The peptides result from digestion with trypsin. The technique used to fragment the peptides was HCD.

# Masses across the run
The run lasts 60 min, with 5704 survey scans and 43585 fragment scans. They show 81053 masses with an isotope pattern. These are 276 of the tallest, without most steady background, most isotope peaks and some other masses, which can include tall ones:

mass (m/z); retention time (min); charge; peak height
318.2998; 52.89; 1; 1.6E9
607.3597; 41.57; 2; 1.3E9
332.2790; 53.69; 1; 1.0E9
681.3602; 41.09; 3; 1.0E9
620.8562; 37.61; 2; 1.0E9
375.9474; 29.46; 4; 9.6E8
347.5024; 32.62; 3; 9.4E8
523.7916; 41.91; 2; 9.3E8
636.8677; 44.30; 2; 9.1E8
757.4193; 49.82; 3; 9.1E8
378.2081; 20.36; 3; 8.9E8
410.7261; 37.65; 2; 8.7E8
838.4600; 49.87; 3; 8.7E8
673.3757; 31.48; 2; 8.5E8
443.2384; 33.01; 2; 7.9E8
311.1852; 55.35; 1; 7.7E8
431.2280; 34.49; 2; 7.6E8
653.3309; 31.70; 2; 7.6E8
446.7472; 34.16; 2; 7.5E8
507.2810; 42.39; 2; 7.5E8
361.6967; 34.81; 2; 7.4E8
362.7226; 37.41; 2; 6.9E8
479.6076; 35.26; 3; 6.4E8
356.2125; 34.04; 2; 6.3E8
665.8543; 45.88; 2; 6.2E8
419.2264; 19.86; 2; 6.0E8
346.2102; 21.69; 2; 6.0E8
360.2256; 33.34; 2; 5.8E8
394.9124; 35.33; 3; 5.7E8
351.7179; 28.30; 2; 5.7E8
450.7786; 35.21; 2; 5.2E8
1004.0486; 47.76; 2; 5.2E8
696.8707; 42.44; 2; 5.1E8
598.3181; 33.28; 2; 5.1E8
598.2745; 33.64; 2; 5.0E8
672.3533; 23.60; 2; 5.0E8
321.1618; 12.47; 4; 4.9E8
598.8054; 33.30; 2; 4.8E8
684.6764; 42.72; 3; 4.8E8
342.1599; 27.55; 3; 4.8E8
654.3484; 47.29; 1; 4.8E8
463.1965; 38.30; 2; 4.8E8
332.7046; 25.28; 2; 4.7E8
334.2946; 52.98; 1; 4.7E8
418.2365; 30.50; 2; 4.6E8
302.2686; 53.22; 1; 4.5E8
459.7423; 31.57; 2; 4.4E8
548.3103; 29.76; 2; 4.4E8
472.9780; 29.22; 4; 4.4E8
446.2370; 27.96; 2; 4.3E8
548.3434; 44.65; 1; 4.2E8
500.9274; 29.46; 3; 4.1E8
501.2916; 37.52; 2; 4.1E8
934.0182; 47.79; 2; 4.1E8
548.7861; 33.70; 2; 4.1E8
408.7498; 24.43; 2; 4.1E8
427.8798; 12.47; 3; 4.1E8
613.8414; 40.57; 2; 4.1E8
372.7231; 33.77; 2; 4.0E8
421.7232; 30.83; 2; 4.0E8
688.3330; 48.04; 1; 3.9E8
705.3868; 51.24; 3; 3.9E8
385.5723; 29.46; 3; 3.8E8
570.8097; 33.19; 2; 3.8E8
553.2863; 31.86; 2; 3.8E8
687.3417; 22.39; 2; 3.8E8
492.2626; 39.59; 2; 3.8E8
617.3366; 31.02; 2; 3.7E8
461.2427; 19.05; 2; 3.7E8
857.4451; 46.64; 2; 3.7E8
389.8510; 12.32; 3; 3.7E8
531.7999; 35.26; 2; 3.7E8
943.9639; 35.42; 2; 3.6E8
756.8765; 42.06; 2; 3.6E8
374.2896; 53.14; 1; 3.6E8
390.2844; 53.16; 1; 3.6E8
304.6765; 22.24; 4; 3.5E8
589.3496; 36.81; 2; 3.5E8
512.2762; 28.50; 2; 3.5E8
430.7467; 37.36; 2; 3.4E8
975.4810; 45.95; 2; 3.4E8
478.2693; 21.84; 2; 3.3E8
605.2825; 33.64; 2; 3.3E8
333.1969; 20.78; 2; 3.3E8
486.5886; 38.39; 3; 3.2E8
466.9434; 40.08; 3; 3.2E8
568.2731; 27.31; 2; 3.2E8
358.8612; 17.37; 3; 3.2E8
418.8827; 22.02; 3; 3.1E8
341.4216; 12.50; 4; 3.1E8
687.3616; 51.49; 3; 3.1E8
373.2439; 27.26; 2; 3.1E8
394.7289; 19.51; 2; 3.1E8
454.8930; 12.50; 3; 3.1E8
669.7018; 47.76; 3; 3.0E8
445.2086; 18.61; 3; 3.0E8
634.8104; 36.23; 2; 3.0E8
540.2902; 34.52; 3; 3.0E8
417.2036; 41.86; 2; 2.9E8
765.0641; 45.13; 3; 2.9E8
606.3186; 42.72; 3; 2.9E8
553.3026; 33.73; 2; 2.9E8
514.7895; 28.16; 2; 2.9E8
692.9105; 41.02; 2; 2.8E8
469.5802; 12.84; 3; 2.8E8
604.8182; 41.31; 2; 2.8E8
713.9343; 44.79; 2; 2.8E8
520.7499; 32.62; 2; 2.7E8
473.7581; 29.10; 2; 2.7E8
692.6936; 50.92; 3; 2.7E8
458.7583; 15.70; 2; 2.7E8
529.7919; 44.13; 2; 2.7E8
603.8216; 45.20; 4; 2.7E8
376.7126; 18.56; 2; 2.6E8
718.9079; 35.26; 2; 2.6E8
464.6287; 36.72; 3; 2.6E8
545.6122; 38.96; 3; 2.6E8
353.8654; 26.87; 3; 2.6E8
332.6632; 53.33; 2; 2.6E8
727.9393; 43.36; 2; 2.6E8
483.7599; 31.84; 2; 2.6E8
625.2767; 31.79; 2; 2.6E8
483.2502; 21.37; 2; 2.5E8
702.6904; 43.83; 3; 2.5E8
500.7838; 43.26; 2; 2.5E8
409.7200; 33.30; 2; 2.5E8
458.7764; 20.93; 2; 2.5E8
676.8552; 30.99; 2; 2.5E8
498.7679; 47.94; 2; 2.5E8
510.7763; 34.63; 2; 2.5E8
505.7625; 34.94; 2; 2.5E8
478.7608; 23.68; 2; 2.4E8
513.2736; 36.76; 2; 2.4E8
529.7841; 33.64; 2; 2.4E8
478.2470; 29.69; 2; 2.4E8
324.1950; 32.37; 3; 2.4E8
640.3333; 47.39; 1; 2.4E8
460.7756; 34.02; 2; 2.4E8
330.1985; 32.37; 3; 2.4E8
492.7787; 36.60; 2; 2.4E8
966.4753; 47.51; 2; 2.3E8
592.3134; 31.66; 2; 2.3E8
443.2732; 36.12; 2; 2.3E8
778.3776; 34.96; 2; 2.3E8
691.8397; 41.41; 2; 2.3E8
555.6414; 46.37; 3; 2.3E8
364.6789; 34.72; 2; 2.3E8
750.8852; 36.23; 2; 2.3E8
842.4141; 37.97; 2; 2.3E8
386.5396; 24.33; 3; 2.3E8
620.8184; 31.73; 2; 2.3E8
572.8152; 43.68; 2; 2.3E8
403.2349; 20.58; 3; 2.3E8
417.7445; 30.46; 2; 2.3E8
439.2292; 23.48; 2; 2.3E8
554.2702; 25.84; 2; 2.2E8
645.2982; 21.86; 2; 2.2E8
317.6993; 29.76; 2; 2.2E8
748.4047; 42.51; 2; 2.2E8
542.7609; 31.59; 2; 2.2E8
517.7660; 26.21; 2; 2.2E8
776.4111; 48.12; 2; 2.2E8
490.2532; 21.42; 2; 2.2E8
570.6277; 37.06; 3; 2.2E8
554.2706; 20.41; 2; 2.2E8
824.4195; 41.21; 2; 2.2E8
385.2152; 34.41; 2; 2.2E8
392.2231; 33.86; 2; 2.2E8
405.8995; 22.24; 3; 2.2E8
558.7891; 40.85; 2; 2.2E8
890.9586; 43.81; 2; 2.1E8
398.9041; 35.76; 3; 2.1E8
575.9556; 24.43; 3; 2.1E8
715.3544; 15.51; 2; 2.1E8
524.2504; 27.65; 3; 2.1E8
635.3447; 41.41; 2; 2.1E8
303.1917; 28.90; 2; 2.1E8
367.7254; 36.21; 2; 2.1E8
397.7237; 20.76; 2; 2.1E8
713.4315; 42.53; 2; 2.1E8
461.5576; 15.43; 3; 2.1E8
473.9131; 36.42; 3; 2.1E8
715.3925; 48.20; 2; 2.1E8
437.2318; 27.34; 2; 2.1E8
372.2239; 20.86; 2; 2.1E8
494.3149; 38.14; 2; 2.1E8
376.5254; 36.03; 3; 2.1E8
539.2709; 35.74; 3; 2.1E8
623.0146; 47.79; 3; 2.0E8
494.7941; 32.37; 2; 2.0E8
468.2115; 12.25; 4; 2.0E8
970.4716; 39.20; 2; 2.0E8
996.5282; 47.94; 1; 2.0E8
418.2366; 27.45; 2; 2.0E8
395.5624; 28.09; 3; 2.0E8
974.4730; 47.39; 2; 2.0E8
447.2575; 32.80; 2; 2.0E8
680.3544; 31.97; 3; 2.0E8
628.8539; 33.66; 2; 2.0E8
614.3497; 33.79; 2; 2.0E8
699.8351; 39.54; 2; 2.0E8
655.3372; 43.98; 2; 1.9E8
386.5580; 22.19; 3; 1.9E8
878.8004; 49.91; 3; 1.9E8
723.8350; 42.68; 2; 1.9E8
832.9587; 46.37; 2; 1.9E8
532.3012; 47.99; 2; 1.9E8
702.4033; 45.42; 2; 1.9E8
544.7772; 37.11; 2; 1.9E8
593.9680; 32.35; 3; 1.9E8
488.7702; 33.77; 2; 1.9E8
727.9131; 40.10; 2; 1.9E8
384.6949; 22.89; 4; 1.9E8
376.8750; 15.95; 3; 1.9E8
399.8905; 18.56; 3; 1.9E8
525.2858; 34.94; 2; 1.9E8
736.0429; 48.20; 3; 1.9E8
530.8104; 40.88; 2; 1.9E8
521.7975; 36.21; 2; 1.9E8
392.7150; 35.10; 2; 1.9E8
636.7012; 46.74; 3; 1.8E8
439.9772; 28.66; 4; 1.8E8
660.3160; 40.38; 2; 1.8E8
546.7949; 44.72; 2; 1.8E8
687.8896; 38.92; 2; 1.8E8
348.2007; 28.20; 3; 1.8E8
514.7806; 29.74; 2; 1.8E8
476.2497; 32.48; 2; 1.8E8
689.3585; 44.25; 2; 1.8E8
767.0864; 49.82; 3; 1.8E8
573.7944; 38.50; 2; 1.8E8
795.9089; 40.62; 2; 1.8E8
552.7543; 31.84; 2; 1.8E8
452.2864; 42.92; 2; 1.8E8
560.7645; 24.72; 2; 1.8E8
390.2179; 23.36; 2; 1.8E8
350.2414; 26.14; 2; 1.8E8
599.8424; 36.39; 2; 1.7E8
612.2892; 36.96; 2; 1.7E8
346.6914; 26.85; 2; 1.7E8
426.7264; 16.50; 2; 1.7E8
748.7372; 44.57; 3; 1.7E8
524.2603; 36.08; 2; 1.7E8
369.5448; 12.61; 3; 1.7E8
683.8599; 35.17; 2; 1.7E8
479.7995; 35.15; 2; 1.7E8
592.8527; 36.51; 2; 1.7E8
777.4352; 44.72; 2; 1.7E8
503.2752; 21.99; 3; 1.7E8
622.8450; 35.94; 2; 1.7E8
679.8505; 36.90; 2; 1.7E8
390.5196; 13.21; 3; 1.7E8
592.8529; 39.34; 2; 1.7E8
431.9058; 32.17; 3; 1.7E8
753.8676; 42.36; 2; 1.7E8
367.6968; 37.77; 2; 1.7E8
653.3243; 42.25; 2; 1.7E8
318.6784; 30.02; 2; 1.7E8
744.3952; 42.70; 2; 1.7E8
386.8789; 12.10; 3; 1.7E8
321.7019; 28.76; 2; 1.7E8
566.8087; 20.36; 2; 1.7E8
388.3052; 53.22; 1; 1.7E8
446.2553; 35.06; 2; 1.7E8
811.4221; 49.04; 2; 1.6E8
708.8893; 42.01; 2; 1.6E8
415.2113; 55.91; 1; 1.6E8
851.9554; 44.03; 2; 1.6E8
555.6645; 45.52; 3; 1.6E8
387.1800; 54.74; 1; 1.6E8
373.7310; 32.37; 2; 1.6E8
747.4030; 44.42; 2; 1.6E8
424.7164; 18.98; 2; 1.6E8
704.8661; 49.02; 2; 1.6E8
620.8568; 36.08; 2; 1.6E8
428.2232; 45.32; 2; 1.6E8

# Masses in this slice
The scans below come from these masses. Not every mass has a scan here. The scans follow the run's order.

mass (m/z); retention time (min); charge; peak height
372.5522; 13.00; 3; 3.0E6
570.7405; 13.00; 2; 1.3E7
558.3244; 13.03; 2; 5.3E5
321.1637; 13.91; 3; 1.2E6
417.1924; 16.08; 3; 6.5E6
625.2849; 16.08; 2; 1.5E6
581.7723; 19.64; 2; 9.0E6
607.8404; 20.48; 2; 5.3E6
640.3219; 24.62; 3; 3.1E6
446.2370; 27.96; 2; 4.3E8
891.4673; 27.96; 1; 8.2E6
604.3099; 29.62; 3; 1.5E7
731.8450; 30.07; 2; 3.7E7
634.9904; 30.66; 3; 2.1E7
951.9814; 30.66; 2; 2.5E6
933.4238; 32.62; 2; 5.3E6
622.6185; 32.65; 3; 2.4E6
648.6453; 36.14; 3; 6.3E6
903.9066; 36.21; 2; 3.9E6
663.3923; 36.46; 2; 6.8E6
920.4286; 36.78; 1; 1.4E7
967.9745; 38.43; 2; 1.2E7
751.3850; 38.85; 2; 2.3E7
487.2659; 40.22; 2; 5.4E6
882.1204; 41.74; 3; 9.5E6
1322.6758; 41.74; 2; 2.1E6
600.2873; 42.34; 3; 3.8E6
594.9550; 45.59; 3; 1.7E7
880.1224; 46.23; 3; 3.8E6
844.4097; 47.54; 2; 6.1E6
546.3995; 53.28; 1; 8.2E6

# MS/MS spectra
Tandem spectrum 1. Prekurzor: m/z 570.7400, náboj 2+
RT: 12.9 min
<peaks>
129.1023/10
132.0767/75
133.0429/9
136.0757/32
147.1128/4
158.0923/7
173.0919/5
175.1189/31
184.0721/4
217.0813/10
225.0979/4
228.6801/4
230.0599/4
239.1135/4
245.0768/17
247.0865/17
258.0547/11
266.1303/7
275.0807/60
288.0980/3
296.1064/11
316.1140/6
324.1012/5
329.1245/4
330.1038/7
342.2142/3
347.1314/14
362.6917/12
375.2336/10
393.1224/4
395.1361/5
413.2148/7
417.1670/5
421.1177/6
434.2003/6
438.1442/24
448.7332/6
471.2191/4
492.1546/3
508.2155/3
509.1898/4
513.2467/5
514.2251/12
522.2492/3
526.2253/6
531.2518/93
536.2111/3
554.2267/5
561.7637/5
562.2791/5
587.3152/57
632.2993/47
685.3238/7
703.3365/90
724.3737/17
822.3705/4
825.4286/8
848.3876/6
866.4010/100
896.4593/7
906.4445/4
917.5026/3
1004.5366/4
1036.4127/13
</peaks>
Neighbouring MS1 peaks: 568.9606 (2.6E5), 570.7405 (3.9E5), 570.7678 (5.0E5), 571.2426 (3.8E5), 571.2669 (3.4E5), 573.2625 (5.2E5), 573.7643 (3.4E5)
Suggested sequence: NC[+57.0215]YATPSGDR
Assignment confidence: 99%
Peak assignments: Imm-C(cam) at 133.0429, Imm-Y at 136.0757, y1-NH3 at 158.0923, int AT at 173.0919, y1 at 175.1189, a2 at 247.0865, b2-NH3 at 258.0547, y5 2+ at 266.1303, b2 at 275.0807, int C[+57.0215]Y-CO at 296.1064, int C[+57.0215]Y at 324.1012, int C[+57.0215]YA at 395.1361, b3-NH3 at 421.1177, y4 at 434.2003, b3 at 438.1442, b4-NH3 at 492.1546, y5-H2O at 513.2467, y5-NH3 at 514.2251, y5 at 531.2518, y6 at 632.2993, y7-H2O at 685.3238, y7 at 703.3365, y8-H2O at 848.3876, y8 at 866.4010

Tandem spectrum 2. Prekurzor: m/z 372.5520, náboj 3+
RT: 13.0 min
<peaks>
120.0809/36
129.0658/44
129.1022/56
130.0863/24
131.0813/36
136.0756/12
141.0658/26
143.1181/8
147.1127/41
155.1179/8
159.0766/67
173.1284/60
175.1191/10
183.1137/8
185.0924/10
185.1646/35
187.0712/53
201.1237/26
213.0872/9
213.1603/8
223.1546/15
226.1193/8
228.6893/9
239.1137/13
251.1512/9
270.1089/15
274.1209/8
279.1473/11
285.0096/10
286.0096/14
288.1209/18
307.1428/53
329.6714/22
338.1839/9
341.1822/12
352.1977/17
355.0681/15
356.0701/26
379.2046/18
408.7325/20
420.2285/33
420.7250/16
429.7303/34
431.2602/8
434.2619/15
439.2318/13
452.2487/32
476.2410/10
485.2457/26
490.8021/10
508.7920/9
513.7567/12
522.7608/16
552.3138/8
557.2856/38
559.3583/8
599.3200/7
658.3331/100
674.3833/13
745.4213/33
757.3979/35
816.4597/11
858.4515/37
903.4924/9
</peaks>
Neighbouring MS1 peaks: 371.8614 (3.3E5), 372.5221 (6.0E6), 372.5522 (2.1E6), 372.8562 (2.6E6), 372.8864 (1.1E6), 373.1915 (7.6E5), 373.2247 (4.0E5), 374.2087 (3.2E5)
Suggested sequence: VLSAADKANVK
Assignment confidence: 99%
Peak assignments: y1-H2O at 129.1022, y1-NH3 at 130.0863, y1 at 147.1127, a2 at 185.1646, b2 at 213.1603, y8 2+ at 408.7325, y4 at 431.2602, y9 2+ at 452.2487, y10 2+ at 508.7920, y5 at 559.3583, y6 at 674.3833, y7 at 745.4213, y8 at 816.4597, y9 at 903.4924

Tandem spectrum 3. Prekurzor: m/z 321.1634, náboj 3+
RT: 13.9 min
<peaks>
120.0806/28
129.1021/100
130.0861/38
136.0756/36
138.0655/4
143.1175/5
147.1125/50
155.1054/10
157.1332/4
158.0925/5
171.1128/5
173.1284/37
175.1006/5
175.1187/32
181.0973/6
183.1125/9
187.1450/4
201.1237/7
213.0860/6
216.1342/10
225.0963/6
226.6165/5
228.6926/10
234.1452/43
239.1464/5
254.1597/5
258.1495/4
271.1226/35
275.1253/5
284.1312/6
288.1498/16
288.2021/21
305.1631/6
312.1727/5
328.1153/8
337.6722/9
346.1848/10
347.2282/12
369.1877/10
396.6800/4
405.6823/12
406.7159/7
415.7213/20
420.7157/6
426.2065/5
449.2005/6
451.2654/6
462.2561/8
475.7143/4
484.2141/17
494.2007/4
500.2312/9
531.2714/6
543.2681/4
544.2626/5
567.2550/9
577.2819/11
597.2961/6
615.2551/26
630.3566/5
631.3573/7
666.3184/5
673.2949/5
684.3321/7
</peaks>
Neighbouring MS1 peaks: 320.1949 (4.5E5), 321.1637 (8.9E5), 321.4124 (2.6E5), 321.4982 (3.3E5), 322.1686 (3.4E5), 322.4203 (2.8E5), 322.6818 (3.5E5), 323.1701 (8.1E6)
Suggested sequence: MRPDDLSK
Assignment confidence: 99%
Peak assignments: y1-H2O at 129.1021, y1-NH3 at 130.0861, y1 at 147.1125, y2-H2O at 216.1342, y2 at 234.1452, b2-NH3 at 271.1226, b2 at 288.1498, int PDD at 328.1153, y6 2+ at 337.6722, y3 at 347.2282, int RPD at 369.1877, y7-H2O 2+ at 406.7159, y7 2+ at 415.7213, y4 at 462.2561, int RPDD at 484.2141, b4 at 500.2312, y5 at 577.2819, b5 at 615.2551

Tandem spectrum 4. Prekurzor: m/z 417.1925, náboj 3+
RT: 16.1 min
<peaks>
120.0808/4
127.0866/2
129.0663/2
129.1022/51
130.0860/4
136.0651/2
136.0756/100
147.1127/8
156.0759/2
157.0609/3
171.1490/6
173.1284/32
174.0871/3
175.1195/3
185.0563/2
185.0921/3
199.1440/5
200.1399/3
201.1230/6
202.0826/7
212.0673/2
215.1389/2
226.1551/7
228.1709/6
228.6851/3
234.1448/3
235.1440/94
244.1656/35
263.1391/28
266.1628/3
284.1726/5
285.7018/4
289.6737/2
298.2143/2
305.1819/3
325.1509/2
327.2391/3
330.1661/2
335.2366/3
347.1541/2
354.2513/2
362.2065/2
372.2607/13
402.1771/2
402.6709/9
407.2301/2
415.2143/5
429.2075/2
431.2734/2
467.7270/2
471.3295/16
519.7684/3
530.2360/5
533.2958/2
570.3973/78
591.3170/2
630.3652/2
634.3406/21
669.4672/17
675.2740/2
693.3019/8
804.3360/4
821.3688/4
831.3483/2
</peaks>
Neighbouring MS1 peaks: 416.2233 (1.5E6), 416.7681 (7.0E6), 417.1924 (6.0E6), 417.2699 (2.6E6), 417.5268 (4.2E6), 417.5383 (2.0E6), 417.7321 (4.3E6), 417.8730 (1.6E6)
Suggested sequence: NSNIQYDMHK
Assignment confidence: 99%
Peak assignments: y1-H2O at 129.1022, y1-NH3 at 130.0860, Imm-Y at 136.0756, y1 at 147.1127, a2 at 174.0871, b2-NH3 at 185.0563, b2 at 202.0826, y2-H2O at 266.1628, y2 at 284.1726, y5 2+ at 347.1541, y6-H2O 2+ at 402.1771, y6-NH3 2+ at 402.6709, y3 at 415.2143, b4 at 429.2075, y7 2+ at 467.7270, y4 at 530.2360, y5 at 693.3019, y6-NH3 at 804.3360, y6 at 821.3688

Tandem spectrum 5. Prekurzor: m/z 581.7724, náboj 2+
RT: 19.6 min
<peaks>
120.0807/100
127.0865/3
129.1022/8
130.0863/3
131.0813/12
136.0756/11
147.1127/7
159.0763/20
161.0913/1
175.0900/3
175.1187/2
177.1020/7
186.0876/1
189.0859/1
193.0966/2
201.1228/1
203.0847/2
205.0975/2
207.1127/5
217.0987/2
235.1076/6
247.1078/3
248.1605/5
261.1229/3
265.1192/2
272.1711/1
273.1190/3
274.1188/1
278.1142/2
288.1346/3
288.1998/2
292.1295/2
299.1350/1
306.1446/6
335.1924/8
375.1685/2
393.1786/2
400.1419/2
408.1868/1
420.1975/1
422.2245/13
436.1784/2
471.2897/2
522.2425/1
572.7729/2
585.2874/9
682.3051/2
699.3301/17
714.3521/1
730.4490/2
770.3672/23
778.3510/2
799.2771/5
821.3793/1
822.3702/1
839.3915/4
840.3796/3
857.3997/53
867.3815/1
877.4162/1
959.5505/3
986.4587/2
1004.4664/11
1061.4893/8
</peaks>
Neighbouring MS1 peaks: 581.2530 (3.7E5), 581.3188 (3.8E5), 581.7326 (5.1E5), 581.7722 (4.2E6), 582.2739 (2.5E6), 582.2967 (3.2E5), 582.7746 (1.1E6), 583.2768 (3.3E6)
Suggested sequence: TGFSANYSSTK
Assignment confidence: 99%
Peak assignments: Imm-F at 120.0807, y1-H2O at 129.1022, y1-NH3 at 130.0863, a2 at 131.0813, Imm-Y at 136.0756, y1 at 147.1127, b2 at 159.0763, int ST-CO at 161.0913, int GF-CO at 177.1020, int AN at 186.0876, int ST at 189.0859, int GF at 205.0975, int FS-CO at 207.1127, int FS-H2O at 217.0987, int FS at 235.1076, y2 at 248.1605, int SAN at 273.1190, int GFS-H2O at 274.1188, int NY at 278.1142, b3-H2O at 288.1346, int GFS at 292.1295, b3 at 306.1446, y3 at 335.1924, b4-H2O at 375.1685, b4 at 393.1786, y8-H2O 2+ at 420.1975, y4 at 422.2245, y10-H2O 2+ at 522.2425, y5 at 585.2874, y6-NH3 at 682.3051, y6 at 699.3301, y7 at 770.3672, y8-H2O at 839.3915, y8-NH3 at 840.3796, y8 at 857.3997, y9-H2O at 986.4587, y9 at 1004.4664, y10 at 1061.4893

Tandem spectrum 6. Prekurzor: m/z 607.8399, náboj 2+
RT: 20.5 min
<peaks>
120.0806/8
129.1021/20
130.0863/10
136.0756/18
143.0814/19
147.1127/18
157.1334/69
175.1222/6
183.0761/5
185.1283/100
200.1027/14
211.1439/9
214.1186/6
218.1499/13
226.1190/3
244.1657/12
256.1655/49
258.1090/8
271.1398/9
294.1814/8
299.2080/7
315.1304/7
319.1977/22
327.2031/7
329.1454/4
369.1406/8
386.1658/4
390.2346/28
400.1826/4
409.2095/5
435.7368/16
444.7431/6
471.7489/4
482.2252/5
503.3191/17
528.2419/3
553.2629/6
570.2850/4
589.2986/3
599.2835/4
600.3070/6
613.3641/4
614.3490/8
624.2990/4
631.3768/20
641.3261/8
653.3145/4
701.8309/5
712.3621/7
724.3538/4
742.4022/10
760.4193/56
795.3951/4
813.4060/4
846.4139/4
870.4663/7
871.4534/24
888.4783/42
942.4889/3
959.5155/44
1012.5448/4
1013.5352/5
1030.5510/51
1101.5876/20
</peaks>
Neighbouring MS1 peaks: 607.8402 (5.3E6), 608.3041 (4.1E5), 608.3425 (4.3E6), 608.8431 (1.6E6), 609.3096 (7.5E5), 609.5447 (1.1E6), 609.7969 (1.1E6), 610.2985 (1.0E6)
Suggested sequence: LAAAQEQLATAK
Assignment confidence: 99%
Peak assignments: y1-H2O at 129.1021, y1-NH3 at 130.0863, int AA at 143.0814, y1 at 147.1127, a2 at 157.1334, b2 at 185.1283, int AQ at 200.1027, int AAA at 214.1186, y2 at 218.1499, b3 at 256.1655, int QE at 258.1090, int AAQ at 271.1398, a4 at 299.2080, y3 at 319.1977, b4 at 327.2031, int AQE at 329.1454, int QEQ at 386.1658, y4 at 390.2346, int AAQE at 400.1826, y8-H2O 2+ at 435.7368, y8 2+ at 444.7431, y9-NH3 2+ at 471.7489, y5 at 503.3191, y6-H2O at 613.3641, y6-NH3 at 614.3490, y6 at 631.3768, b7 at 712.3621, y7-H2O at 742.4022, y7 at 760.4193, y8-H2O at 870.4663, y8-NH3 at 871.4534, y8 at 888.4783, y9-NH3 at 942.4889, y9 at 959.5155, y10-H2O at 1012.5448, y10-NH3 at 1013.5352, y10 at 1030.5510, y11 at 1101.5876

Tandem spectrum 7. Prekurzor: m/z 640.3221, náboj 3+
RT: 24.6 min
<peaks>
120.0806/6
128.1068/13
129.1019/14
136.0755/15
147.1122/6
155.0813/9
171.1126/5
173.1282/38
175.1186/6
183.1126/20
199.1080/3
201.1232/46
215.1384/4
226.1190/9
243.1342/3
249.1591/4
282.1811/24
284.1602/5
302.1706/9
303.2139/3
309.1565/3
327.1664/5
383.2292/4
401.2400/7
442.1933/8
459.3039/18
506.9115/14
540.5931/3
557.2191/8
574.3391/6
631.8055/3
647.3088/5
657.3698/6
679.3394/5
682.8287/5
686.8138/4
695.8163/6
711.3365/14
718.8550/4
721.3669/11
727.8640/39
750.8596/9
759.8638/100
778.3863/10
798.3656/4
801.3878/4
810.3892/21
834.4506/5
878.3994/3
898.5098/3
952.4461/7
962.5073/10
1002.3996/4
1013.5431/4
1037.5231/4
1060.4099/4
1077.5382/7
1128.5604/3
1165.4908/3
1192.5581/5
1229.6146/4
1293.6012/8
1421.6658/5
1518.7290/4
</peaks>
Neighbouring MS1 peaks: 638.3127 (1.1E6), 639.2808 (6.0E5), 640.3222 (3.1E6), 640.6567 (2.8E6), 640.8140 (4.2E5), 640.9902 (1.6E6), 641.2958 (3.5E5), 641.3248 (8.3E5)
Suggested sequence: VTVTPGATDDQIM[+15.9949]DGVRK
Assignment confidence: 99%
Peak assignments: y1-H2O at 129.1019, y1 at 147.1122, int PG at 155.0813, int TP-CO at 171.1126, a2 at 173.1282, b2-H2O at 183.1126, int TP at 199.1080, b2 at 201.1232, int PGA at 226.1190, b3-H2O at 282.1811, int TVT-H2O at 284.1602, int TVT at 302.1706, y2 at 303.2139, int TPGA at 327.1664, b4-H2O at 383.2292, b4 at 401.2400, int PGATD at 442.1933, y4 at 459.3039, y15 3+ at 540.5931, int PGATDD at 557.2191, y11 2+ at 647.3088, y6-CH4SO at 657.3698, y13-CH4SO 2+ at 679.3394, y12 2+ at 682.8287, y13 2+ at 711.3365, y6 at 721.3669, y14-CH4SO 2+ at 727.8640, y14-H2O 2+ at 750.8596, y14 2+ at 759.8638, y15-CH4SO 2+ at 778.3863, y15-H2O 2+ at 801.3878, y15 2+ at 810.3892, y7 at 834.4506, y8-CH4SO at 898.5098, y8 at 962.5073, y9-CH4SO at 1013.5431, y9 at 1077.5382, y10-CH4SO at 1128.5604, y10 at 1192.5581, y11-CH4SO at 1229.6146, y11 at 1293.6012, y13 at 1421.6658, y14 at 1518.7290

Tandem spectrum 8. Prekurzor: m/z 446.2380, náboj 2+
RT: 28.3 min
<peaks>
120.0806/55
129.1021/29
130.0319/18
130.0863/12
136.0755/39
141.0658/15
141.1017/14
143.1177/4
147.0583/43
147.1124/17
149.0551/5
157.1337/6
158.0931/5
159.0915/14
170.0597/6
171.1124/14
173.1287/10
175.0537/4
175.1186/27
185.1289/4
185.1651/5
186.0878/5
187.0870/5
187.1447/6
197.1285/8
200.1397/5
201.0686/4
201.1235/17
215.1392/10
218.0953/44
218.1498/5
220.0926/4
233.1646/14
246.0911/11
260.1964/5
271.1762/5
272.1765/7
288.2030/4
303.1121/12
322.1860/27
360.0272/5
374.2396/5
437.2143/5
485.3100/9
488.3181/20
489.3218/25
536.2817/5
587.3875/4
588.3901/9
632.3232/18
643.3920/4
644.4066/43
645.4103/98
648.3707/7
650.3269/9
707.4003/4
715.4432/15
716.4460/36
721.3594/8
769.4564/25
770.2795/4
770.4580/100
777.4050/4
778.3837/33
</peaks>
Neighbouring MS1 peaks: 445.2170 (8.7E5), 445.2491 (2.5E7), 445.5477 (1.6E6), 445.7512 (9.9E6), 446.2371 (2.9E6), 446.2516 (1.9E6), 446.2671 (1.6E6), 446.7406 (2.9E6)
Suggested sequence: LGANVDFR
Assignment confidence: 99%
Peak assignments: Imm-F at 120.0806, a2 at 143.1177, y1-NH3 at 158.0931, b2 at 171.1124, y1 at 175.1186, y2 at 322.1860, y3 at 437.2143, y4 at 536.2817, y5 at 650.3269, y6 at 721.3594, y7 at 778.3837

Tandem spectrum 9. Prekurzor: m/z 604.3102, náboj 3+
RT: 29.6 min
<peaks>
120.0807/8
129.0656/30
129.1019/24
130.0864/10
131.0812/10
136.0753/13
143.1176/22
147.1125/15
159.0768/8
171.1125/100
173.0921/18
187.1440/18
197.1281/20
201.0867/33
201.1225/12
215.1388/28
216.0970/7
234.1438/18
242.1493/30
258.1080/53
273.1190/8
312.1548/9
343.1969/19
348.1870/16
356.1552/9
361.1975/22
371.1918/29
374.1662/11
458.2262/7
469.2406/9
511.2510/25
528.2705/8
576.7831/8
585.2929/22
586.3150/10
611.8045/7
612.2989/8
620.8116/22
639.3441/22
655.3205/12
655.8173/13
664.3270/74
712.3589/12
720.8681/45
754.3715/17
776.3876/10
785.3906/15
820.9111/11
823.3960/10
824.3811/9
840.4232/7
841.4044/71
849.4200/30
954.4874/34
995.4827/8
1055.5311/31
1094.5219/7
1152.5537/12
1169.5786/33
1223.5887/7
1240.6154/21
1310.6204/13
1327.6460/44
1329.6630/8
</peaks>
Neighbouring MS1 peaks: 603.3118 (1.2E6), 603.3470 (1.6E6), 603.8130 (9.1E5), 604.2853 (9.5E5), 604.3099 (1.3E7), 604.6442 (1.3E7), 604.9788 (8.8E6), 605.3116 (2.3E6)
Suggested sequence: LGAELSANTLSDKYNSK
Assignment confidence: 75%
Not ruled out: something else, 25%
Peak assignments: int GA at 129.0656, y1-H2O at 129.1019, y1-NH3 at 130.0864, int SA-CO at 131.0812, Imm-Y at 136.0753, a2 at 143.1176, y1 at 147.1125, int SA at 159.0768, b2 at 171.1125, int AE-CO at 173.0921, int TL-CO at 187.1440, int TL-H2O at 197.1281, int AE at 201.0867, int LS at 201.1225, int TL at 215.1388, int NT at 216.0970, y2 at 234.1438, b3 at 242.1493, int GAE at 258.1080, int SAN at 273.1190, a4 at 343.1969, y3 at 348.1870, b4 at 371.1918, int SANT at 374.1662, y4 at 511.2510, y9 2+ at 528.2705, y10-NH3 2+ at 576.7831, y10 2+ at 585.2929, y11-H2O 2+ at 611.8045, y11-NH3 2+ at 612.2989, y11 2+ at 620.8116, y5 at 639.3441, y12-H2O 2+ at 655.3205, y12-NH3 2+ at 655.8173, y12 2+ at 664.3270, y13-NH3 2+ at 712.3589, y13 2+ at 720.8681, y6 at 754.3715, y14-H2O 2+ at 776.3876, y14 2+ at 785.3906, y15 2+ at 820.9111, y7-H2O at 823.3960, y7-NH3 at 824.3811, y7 at 841.4044, y16 2+ at 849.4200, y8 at 954.4874, y9 at 1055.5311, y10-NH3 at 1152.5537, y10 at 1169.5786, y11-NH3 at 1223.5887, y11 at 1240.6154, y12-NH3 at 1310.6204, y12 at 1327.6460

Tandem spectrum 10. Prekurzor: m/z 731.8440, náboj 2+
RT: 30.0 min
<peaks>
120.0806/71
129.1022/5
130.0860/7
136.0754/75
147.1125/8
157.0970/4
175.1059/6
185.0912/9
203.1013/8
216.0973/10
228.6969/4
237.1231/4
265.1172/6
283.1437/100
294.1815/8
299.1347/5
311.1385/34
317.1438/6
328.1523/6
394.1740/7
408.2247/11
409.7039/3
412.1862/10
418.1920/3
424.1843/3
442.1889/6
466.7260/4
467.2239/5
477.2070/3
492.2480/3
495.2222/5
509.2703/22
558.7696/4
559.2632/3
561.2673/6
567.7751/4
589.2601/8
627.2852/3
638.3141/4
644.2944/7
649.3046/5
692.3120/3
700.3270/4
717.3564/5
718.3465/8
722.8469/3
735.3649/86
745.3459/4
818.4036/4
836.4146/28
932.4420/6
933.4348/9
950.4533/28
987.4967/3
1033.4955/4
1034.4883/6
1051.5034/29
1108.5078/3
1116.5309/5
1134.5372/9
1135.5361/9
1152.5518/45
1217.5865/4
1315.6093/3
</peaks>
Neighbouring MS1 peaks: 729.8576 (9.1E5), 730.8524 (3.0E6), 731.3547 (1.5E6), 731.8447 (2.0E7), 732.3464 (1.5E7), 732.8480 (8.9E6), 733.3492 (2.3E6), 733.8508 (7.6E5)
Suggested sequence: FYTTNTPETNFK
Assignment confidence: 99%
Peak assignments: Imm-F at 120.0806, y1-H2O at 129.1022, y1-NH3 at 130.0860, Imm-Y at 136.0754, y1 at 147.1125, int TT-CO at 175.1059, int TT-H2O at 185.0912, int TT at 203.1013, int TN at 216.0973, int YT-CO at 237.1231, int YT at 265.1172, a2 at 283.1437, y2 at 294.1815, int TTN-H2O at 299.1347, b2 at 311.1385, int TTN at 317.1438, int TPE at 328.1523, b3-H2O at 394.1740, y3 at 408.2247, y7-H2O 2+ at 409.7039, b3 at 412.1862, int TTNT at 418.1920, y8-H2O 2+ at 466.7260, y4-NH3 at 492.2480, b4-H2O at 495.2222, y4 at 509.2703, y10-H2O 2+ at 567.7751, int PETNF at 589.2601, y5 at 638.3141, y11-H2O 2+ at 649.3046, y6-H2O at 717.3564, y6-NH3 at 718.3465, precursor-H2O 2+ at 722.8469, y6 at 735.3649, y7-H2O at 818.4036, y7 at 836.4146, y8-H2O at 932.4420, y8-NH3 at 933.4348, y8 at 950.4533, y9-H2O at 1033.4955, y9 at 1051.5034, y10-H2O at 1134.5372, y10-H2O 13C at 1135.5361, y10 at 1152.5518, y11 at 1315.6093

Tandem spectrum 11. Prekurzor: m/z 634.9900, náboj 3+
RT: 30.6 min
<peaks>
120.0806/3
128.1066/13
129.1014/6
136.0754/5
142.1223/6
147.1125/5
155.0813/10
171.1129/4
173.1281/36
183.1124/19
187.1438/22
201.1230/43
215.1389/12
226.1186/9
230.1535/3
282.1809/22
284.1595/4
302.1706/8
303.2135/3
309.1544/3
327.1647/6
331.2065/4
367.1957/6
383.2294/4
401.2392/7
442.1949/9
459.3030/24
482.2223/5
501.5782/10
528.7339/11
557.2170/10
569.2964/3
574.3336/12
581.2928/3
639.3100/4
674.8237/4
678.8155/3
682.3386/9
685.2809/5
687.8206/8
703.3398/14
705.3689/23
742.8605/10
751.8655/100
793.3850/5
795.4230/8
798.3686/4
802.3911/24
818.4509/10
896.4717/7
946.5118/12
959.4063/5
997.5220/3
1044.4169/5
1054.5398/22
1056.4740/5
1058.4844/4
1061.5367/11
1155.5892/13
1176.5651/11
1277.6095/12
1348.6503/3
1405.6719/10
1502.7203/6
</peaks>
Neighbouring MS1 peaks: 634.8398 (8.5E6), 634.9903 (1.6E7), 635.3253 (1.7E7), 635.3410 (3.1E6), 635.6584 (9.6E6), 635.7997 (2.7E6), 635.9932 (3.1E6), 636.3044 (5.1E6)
Relative to scan 7, the neutral mass is about 16.00 Da lighter. The peaks in common include that scan's b2, b4, y1, y2 and y4. Moved by the same mass: that scan's y6 to 705.3689, y7 to 818.4509, y8 to 946.5118, y9 to 1061.5367, y10 to 1176.5651.
Suggested sequence: VTVTPGATDDQIMDGVRK
Assignment confidence: 99%
Peak assignments: y1-H2O at 129.1014, y1 at 147.1125, int PG at 155.0813, a2 at 173.1281, b2-H2O at 183.1124, b2 at 201.1230, int PGA at 226.1186, y4 2+ at 230.1535, b3-H2O at 282.1809, int TVT-H2O at 284.1595, int TVT at 302.1706, y2 at 303.2135, int TPGA at 327.1647, b4-H2O at 383.2294, b4 at 401.2392, int PGATD at 442.1949, y4 at 459.3030, int PGATDD at 557.2170, y5 at 574.3336, y11 2+ at 639.3100, y12 2+ at 674.8237, y13 2+ at 703.3398, y6 at 705.3689, y14-H2O 2+ at 742.8605, y14 2+ at 751.8655, y15-H2O 2+ at 793.3850, y15 2+ at 802.3911, y7 at 818.4509, y8 at 946.5118, y9 at 1061.5367, y10 at 1176.5651, y11 at 1277.6095, y12 at 1348.6503, y13 at 1405.6719, y14 at 1502.7203

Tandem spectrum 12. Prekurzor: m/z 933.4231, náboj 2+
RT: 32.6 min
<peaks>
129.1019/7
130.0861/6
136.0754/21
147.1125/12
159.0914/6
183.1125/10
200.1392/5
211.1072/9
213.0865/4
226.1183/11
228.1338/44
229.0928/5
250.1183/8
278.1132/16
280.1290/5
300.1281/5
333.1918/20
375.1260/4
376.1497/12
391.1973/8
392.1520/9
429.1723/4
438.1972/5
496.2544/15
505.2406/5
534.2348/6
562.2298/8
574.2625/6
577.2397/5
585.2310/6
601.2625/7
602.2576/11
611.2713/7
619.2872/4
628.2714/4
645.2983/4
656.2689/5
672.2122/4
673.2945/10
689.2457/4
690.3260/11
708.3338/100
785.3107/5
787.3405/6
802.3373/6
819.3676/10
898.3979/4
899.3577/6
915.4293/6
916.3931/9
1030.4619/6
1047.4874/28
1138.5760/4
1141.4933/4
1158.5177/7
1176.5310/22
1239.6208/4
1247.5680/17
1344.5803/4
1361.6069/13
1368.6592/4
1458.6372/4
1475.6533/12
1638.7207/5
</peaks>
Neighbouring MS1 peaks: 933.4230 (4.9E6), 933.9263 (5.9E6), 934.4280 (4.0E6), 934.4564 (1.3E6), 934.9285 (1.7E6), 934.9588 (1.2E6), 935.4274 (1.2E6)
Suggested sequence: LNYNNAENPQPDYWK
Assignment confidence: 99%
Peak assignments: y1-H2O at 129.1019, y1-NH3 at 130.0861, Imm-Y at 136.0754, y1 at 147.1125, Imm-W at 159.0914, a2 at 200.1392, b2-NH3 at 211.1072, int PD at 213.0865, int PQ at 226.1183, b2 at 228.1338, int NN at 229.0928, int NY-CO at 250.1183, int NY at 278.1132, int NNA at 300.1281, y2 at 333.1918, int PDY at 376.1497, b3 at 391.1973, int NNAE at 429.1723, int PQPD at 438.1972, y3 at 496.2544, b4 at 505.2406, int PDYW at 562.2298, int PQPDY at 601.2625, b5-NH3 at 602.2576, b5 at 619.2872, b6-NH3 at 673.2945, b6 at 690.3260, y5 at 708.3338, int PQPDYW at 787.3405, b7-NH3 at 802.3373, b7 at 819.3676, y7-H2O at 915.4293, b9 at 1030.4619, y8 at 1047.4874, b10-NH3 at 1141.4933, b10 at 1158.5177, y9 at 1176.5310, y10 at 1247.5680, y11-NH3 at 1344.5803, y11 at 1361.6069, y12-NH3 at 1458.6372, y12 at 1475.6533, y13 at 1638.7207

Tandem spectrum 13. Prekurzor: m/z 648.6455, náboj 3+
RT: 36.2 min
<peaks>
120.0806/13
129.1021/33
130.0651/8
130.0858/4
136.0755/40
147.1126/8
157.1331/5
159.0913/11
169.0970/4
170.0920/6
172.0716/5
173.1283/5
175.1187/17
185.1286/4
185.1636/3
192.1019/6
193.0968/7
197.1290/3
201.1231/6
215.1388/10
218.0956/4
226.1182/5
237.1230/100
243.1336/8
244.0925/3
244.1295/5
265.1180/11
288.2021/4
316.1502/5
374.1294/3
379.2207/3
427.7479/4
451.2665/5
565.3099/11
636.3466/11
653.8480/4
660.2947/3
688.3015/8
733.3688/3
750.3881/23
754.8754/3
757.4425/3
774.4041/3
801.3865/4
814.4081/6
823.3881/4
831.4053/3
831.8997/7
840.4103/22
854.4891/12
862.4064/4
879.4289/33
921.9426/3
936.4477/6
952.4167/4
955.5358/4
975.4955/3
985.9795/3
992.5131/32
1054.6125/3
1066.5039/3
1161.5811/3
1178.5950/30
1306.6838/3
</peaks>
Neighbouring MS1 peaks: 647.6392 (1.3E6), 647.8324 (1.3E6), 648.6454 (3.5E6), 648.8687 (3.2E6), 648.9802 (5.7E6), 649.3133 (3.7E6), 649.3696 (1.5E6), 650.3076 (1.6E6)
Suggested sequence: TYGNSDKWLENANYLR
Assignment confidence: 99%
Peak assignments: Imm-Y at 136.0755, Imm-W at 159.0913, int GN at 172.0716, y1 at 175.1187, int LE-CO at 215.1388, a2 at 237.1230, int LE at 243.1336, int EN at 244.0925, int DK at 244.1295, b2 at 265.1180, y2 at 288.2021, int GNSD at 374.1294, y3 at 451.2665, y4 at 565.3099, y5 at 636.3466, y10 2+ at 653.8480, y6-NH3 at 733.3688, y6 at 750.3881, y12 2+ at 754.8754, y14-H2O 2+ at 831.4053, y14-NH3 2+ at 831.8997, y14 2+ at 840.4103, y7-NH3 at 862.4064, y7 at 879.4289, y15 2+ at 921.9426, b8 at 952.4167, y8-NH3 at 975.4955, y8 at 992.5131, y9 at 1178.5950, y10 at 1306.6838

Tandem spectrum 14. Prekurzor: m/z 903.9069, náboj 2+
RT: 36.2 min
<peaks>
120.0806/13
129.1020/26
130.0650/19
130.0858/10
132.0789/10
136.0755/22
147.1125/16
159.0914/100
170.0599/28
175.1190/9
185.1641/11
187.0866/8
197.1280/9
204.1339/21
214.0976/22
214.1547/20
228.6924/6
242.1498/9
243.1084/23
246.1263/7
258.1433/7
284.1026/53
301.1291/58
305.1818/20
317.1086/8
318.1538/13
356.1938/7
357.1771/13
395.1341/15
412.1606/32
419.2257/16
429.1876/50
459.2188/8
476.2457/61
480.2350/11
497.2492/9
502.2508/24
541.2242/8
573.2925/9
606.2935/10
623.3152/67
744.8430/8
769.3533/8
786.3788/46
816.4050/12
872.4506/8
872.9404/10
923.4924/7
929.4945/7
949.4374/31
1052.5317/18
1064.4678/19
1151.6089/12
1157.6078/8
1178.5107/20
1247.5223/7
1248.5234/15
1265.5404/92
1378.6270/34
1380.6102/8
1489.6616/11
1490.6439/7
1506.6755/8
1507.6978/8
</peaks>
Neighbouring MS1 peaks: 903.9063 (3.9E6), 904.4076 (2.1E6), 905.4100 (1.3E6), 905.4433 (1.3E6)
Suggested sequence: WNQISNDYYFGNTGK
Assignment confidence: 99%
Peak assignments: Imm-F at 120.0806, y1-H2O at 129.1020, y1-NH3 at 130.0858, Imm-Y at 136.0755, y1 at 147.1125, Imm-W at 159.0914, y2 at 204.1339, int QI-CO at 214.1547, int QI at 242.1498, int NQ at 243.1084, b2-NH3 at 284.1026, b2 at 301.1291, y3 at 305.1818, int SND at 317.1086, int NQI at 356.1938, b3-NH3 at 412.1606, y4 at 419.2257, b3 at 429.1876, y5-NH3 at 459.2188, y5 at 476.2457, y6-NH3 at 606.2935, y6 at 623.3152, y13-H2O 2+ at 744.8430, y7-NH3 at 769.3533, y7 at 786.3788, y8 at 949.4374, y9 at 1064.4678, y10 at 1178.5107, y11-H2O at 1247.5223, y11-NH3 at 1248.5234, y11 at 1265.5404, y12 at 1378.6270, y13-NH3 at 1489.6616, y13 at 1506.6755

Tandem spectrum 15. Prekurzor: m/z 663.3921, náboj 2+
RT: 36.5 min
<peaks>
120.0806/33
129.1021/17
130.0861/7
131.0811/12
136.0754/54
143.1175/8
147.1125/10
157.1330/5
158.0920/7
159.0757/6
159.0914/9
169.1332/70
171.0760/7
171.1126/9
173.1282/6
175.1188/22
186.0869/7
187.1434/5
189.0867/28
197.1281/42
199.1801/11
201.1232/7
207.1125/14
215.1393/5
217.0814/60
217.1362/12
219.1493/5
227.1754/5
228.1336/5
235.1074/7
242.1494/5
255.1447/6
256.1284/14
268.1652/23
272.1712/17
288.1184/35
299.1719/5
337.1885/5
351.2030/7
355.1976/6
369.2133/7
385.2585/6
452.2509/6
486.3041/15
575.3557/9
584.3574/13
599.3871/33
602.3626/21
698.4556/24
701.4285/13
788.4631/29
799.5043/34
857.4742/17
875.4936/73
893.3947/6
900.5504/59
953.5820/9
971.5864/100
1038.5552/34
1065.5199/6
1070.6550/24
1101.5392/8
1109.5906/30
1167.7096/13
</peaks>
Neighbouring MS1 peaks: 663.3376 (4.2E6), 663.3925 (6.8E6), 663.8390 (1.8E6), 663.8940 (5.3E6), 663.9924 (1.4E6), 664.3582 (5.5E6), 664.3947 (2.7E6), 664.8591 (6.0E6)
Suggested sequence: SAPVATTVITIPR
Assignment confidence: 99%
Peak assignments: a2 at 131.0811, y1-NH3 at 158.0920, b2 at 159.0757, y1 at 175.1188, a3 at 228.1336, y2-NH3 at 255.1447, b3 at 256.1284, int APV at 268.1652, y2 at 272.1712, b4-H2O at 337.1885, b4 at 355.1976, int PVAT at 369.2133, y3 at 385.2585, y4 at 486.3041, y11-H2O 2+ at 575.3557, y11 2+ at 584.3574, y5 at 599.3871, y6 at 698.4556, y7 at 799.5043, y8 at 900.5504, y9-H2O at 953.5820, y9 at 971.5864, y10 at 1070.6550, y11 at 1167.7096

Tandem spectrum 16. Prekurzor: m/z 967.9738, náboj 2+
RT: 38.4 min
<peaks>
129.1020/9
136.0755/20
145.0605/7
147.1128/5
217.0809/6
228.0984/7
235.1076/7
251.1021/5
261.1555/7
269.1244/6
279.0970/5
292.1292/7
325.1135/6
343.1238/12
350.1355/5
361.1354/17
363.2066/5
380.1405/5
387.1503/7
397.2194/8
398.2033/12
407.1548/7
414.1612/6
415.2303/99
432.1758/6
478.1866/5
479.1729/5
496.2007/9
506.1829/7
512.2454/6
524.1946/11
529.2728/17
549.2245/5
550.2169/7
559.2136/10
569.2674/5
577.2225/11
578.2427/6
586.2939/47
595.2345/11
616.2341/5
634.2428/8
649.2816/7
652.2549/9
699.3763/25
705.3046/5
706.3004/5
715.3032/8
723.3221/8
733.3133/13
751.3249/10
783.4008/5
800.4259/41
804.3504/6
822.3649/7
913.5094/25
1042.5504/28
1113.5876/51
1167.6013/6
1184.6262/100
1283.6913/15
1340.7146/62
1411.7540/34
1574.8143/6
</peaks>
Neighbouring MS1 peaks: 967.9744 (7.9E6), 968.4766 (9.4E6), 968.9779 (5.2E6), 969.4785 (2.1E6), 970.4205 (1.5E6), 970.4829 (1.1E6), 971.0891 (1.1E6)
Suggested sequence: no reliable match

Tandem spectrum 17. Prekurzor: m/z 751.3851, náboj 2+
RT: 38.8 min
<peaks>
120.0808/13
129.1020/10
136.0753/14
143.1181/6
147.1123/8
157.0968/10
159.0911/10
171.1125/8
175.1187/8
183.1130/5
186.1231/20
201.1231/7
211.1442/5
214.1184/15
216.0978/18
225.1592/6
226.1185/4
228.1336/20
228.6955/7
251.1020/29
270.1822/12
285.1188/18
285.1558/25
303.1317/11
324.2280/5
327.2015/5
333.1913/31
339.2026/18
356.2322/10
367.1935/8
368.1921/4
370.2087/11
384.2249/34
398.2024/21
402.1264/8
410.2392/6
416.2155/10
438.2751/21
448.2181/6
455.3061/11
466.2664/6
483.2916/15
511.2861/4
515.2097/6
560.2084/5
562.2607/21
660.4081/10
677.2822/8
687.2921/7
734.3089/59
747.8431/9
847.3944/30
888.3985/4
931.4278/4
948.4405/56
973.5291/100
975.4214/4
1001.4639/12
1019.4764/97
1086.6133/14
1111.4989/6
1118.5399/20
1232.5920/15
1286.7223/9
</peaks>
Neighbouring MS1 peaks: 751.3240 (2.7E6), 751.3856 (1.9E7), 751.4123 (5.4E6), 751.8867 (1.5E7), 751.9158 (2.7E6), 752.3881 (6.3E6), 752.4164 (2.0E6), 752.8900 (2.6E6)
Suggested sequence: VGLNVATIGDNDWK
Assignment confidence: 99%
Peak assignments: a2 at 129.1020, int GL-CO at 143.1181, y1 at 147.1123, b2 at 157.0968, Imm-W at 159.0911, int GL at 171.1125, int NV-CO at 186.1231, int NV at 214.1184, int LN at 228.1336, b3 at 270.1822, int GLN at 285.1558, int LNV at 327.2015, y2 at 333.1913, b4-NH3 at 367.1935, b4 at 384.2249, int GDND at 402.1264, y3 at 448.2181, b5-NH3 at 466.2664, b5 at 483.2916, y4 at 562.2607, y5 at 677.2822, y6 at 734.3089, y7 at 847.3944, y8 at 948.4405, y9-H2O at 1001.4639, y9 at 1019.4764, y10 at 1118.5399, y11 at 1232.5920

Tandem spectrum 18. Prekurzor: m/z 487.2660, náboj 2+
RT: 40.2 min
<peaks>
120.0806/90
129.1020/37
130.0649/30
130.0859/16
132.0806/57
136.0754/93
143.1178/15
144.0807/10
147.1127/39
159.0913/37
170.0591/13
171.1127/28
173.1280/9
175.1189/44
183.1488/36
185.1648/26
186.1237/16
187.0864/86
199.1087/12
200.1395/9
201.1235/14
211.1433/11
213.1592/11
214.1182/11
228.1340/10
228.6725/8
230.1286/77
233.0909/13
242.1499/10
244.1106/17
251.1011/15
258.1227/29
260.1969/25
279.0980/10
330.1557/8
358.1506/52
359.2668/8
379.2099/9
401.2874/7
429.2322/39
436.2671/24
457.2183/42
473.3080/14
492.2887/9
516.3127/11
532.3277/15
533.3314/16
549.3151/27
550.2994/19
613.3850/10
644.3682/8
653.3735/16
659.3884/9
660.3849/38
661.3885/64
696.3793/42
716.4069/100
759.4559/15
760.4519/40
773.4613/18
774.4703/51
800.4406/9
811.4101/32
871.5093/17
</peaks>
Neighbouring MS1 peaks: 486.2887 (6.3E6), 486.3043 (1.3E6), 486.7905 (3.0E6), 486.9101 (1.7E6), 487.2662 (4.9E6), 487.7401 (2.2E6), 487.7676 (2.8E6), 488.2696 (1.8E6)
Suggested sequence: AWGWNVIK
Assignment confidence: 95%
Peak assignments: y1-H2O at 129.1020, y1-NH3 at 130.0859, y1 at 147.1127, Imm-W at 159.0913, a2 at 230.1286, b2 at 258.1227, y2 at 260.1969, int GWN at 358.1506, y3 at 359.2668, int GWNV at 457.2183, y4 at 473.3080, y5 at 659.3884, y6 at 716.4069

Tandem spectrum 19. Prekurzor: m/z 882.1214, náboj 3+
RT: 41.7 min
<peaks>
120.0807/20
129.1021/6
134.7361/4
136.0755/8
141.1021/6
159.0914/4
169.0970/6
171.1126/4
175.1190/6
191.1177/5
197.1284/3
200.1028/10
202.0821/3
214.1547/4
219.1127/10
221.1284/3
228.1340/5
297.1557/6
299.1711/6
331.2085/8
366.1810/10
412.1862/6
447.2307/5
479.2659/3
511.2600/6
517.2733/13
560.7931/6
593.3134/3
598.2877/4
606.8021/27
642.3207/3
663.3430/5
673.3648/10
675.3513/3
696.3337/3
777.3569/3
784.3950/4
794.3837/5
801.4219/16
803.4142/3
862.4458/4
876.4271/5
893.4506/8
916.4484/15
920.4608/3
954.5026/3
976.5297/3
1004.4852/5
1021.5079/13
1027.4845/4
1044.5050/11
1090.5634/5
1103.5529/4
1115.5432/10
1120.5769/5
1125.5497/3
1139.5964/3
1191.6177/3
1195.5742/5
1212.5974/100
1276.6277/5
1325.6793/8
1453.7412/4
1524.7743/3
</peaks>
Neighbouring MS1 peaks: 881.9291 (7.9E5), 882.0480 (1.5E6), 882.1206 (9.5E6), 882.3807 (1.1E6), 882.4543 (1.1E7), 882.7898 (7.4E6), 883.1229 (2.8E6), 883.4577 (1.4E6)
Suggested sequence: FAFINSNVQVAQLPAQDQGVGEGVR
Assignment confidence: 99%
Peak assignments: Imm-F at 120.0807, int PA-CO at 141.1021, int PA at 169.0970, int VA at 171.1126, y1 at 175.1190, a2 at 191.1177, int AQ at 200.1028, int NS at 202.0821, b2 at 219.1127, int IN at 228.1340, int PAQ at 297.1557, int QVA at 299.1711, y3 at 331.2085, b3 at 366.1810, int PAQD at 412.1862, b4 at 479.2659, y5 at 517.2733, b5 at 593.3134, y12-NH3 2+ at 598.2877, y12 2+ at 606.8021, y13 2+ at 663.3430, y7 at 673.3648, b7-NH3 at 777.3569, y8-NH3 at 784.3950, b7 at 794.3837, y8 at 801.4219, y16-H2O 2+ at 803.4142, b8-NH3 at 876.4271, b8 at 893.4506, y9 at 916.4484, b9-NH3 at 1004.4852, b9 at 1021.5079, y10-NH3 at 1027.4845, y10 at 1044.5050, b10-NH3 at 1103.5529, y11 at 1115.5432, b10 at 1120.5769, b11 at 1191.6177, y12-NH3 at 1195.5742, y12 at 1212.5974, y13 at 1325.6793, y14 at 1453.7412, y15 at 1524.7743

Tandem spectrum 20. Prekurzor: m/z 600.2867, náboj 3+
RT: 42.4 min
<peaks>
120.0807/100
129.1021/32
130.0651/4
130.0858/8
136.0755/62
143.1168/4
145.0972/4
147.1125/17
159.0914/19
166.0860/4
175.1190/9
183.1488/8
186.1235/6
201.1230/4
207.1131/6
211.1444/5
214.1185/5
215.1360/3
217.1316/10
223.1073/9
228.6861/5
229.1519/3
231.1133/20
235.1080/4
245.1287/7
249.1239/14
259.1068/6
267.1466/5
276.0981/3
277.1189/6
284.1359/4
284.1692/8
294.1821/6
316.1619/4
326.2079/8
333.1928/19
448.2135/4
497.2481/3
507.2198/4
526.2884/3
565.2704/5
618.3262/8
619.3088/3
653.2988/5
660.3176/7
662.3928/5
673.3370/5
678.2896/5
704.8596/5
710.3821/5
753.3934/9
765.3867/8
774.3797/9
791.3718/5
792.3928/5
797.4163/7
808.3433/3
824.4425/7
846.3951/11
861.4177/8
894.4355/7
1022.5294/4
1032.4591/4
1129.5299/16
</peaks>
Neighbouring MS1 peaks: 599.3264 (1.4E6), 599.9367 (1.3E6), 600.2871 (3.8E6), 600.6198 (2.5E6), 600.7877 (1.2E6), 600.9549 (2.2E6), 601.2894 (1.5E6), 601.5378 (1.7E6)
Suggested sequence: LPFFDGNFSTM[+15.9949]LEHK
Assignment confidence: 99%
Peak assignments: Imm-F at 120.0807, y1-H2O at 129.1021, y1-NH3 at 130.0858, y1 at 147.1125, a2 at 183.1488, y3 2+ at 207.1131, b2 at 211.1444, y2-NH3 at 267.1466, y2 at 284.1692, int PFFD at 507.2198, y4 at 526.2884, y5 at 673.3370, int PFFDGN at 678.2896, y6-CH4SO at 710.3821, y6 at 774.3797, b7 at 791.3718, y7-CH4SO at 797.4163, y7 at 861.4177

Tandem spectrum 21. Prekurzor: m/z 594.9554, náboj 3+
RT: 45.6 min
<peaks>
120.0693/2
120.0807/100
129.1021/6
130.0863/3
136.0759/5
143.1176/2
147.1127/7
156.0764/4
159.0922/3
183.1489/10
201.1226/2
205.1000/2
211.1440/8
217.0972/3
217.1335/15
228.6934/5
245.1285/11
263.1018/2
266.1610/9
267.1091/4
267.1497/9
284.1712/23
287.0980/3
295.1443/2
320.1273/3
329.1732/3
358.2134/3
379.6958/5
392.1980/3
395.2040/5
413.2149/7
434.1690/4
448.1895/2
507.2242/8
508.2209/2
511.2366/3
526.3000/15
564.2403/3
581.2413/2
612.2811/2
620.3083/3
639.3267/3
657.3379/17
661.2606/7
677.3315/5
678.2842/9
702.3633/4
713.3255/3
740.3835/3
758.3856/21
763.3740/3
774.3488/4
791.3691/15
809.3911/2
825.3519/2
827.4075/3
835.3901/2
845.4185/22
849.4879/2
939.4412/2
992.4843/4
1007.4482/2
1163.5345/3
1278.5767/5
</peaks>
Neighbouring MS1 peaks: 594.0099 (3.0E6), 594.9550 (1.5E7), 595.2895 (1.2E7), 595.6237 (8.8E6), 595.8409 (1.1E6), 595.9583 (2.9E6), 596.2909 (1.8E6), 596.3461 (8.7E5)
Compared with scan 20, this peptide measures about 15.99 Da lighter. The peaks in common include scan 20's b2, b7, y1, y2 and y4. Shifted by that mass: scan 20's y5 to 657.3379, y6 to 758.3856, y7 to 845.4185.
Suggested sequence: LPFFDGNFSTMLEHK
Assignment confidence: 99%
Peak assignments: Imm-F at 120.0807, y1-H2O at 129.1021, y1-NH3 at 130.0863, y1 at 147.1127, a2 at 183.1489, b2 at 211.1440, int PF-CO at 217.1335, int PF at 245.1285, int FD at 263.1018, y2-H2O at 266.1610, int EH at 267.1091, int FF-CO at 267.1497, y2 at 284.1712, int DGN at 287.0980, int FF at 295.1443, int STM at 320.1273, y5 2+ at 329.1732, b3 at 358.2134, y6 2+ at 379.6958, int PFF at 392.1980, y3-H2O at 395.2040, y3 at 413.2149, int FDGN at 434.1690, int PFFD at 507.2242, int MLEH at 511.2366, y4 at 526.3000, b5 at 620.3083, y5-H2O at 639.3267, y5 at 657.3379, b6 at 677.3315, int PFFDGN at 678.2842, y12 2+ at 713.3255, y6-H2O at 740.3835, y6 at 758.3856, a7 at 763.3740, b7-NH3 at 774.3488, b7 at 791.3691, y7-H2O at 827.4075, y14 2+ at 835.3901, y7 at 845.4185, y8 at 992.4843, y11 at 1278.5767

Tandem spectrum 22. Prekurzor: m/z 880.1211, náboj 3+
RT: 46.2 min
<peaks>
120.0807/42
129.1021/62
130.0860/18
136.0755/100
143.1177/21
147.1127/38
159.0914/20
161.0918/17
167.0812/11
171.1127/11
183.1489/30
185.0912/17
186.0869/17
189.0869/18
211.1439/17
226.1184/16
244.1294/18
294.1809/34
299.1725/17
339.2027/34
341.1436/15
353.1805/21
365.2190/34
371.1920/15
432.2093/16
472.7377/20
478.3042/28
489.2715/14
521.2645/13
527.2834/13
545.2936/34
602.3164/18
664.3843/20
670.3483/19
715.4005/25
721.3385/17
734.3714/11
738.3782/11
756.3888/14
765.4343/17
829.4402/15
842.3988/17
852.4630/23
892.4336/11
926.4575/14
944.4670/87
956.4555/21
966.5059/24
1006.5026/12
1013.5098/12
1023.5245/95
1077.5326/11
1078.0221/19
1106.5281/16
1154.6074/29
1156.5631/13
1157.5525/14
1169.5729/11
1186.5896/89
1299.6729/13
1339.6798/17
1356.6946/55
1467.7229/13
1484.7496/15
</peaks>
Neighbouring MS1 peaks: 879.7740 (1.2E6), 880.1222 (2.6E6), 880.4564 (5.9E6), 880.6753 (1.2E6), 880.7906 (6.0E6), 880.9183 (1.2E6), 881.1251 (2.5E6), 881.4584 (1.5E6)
Suggested sequence: unidentified

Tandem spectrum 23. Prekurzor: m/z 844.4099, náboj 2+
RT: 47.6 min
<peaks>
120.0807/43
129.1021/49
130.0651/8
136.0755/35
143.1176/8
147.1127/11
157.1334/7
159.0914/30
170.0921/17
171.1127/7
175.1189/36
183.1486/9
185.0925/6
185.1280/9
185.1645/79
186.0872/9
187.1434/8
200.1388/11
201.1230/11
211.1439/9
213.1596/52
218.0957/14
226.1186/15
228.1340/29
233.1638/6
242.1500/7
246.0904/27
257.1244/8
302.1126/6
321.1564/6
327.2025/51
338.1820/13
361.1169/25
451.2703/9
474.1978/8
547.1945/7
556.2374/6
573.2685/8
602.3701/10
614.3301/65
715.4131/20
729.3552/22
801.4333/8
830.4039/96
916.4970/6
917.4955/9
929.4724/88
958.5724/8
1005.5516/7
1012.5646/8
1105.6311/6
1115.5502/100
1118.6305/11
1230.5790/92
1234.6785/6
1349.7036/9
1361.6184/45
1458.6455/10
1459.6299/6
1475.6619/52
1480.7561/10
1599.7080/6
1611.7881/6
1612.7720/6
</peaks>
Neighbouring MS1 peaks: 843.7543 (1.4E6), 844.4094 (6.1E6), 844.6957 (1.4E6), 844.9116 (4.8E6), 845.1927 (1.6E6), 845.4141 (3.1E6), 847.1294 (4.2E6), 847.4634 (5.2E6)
Suggested sequence: VLNMDWVTDYLYR
Assignment confidence: 99%
Peak assignments: Imm-Y at 136.0755, Imm-W at 159.0914, y1 at 175.1189, a2 at 185.1645, int LN-CO at 200.1388, int VT at 201.1230, b2 at 213.1596, int NM-CO at 218.0957, int LN at 228.1340, int NM at 246.0904, int DW at 302.1126, y2-NH3 at 321.1564, b3 at 327.2025, y2 at 338.1820, int NMD at 361.1169, y3 at 451.2703, int LNMD at 474.1978, int NMDW at 547.1945, b5-NH3 at 556.2374, b5 at 573.2685, y4 at 614.3301, y5 at 729.3552, y6 at 830.4039, y7 at 929.4724, y8 at 1115.5502, y9 at 1230.5790, y10 at 1361.6184, y11-NH3 at 1458.6455, y11 at 1475.6619

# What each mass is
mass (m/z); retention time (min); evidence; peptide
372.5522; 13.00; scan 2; VLSAADKANVK
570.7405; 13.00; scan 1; NC[+57.0215]YATPSGDR
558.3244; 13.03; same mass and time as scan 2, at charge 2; VLSAADKANVK
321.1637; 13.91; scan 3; MRPDDLSK
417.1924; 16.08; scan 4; NSNIQYDMHK
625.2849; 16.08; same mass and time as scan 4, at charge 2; NSNIQYDMHK
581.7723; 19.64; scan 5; TGFSANYSSTK
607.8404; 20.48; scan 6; LAAAQEQLATAK
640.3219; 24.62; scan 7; VTVTPGATDDQIM[+15.9949]DGVRK
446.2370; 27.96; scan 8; LGANVDFR
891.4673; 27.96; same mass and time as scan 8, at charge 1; LGANVDFR
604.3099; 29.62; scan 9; LGAELSANTLSDKYNSK (uncertain)
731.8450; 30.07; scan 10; FYTTNTPETNFK
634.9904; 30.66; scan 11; VTVTPGATDDQIMDGVRK
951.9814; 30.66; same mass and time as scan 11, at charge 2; VTVTPGATDDQIMDGVRK
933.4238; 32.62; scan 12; LNYNNAENPQPDYWK
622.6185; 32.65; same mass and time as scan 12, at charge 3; LNYNNAENPQPDYWK
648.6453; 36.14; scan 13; TYGNSDKWLENANYLR
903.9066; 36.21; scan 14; WNQISNDYYFGNTGK
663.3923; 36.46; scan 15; SAPVATTVITIPR
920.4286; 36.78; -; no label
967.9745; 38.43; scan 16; no label
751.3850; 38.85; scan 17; VGLNVATIGDNDWK
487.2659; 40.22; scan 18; AWGWNVIK
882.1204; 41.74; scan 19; FAFINSNVQVAQLPAQDQGVGEGVR
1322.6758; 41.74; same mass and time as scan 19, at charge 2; FAFINSNVQVAQLPAQDQGVGEGVR
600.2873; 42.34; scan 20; LPFFDGNFSTM[+15.9949]LEHK
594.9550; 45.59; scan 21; LPFFDGNFSTMLEHK
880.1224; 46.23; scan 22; no label
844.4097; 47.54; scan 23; VLNMDWVTDYLYR
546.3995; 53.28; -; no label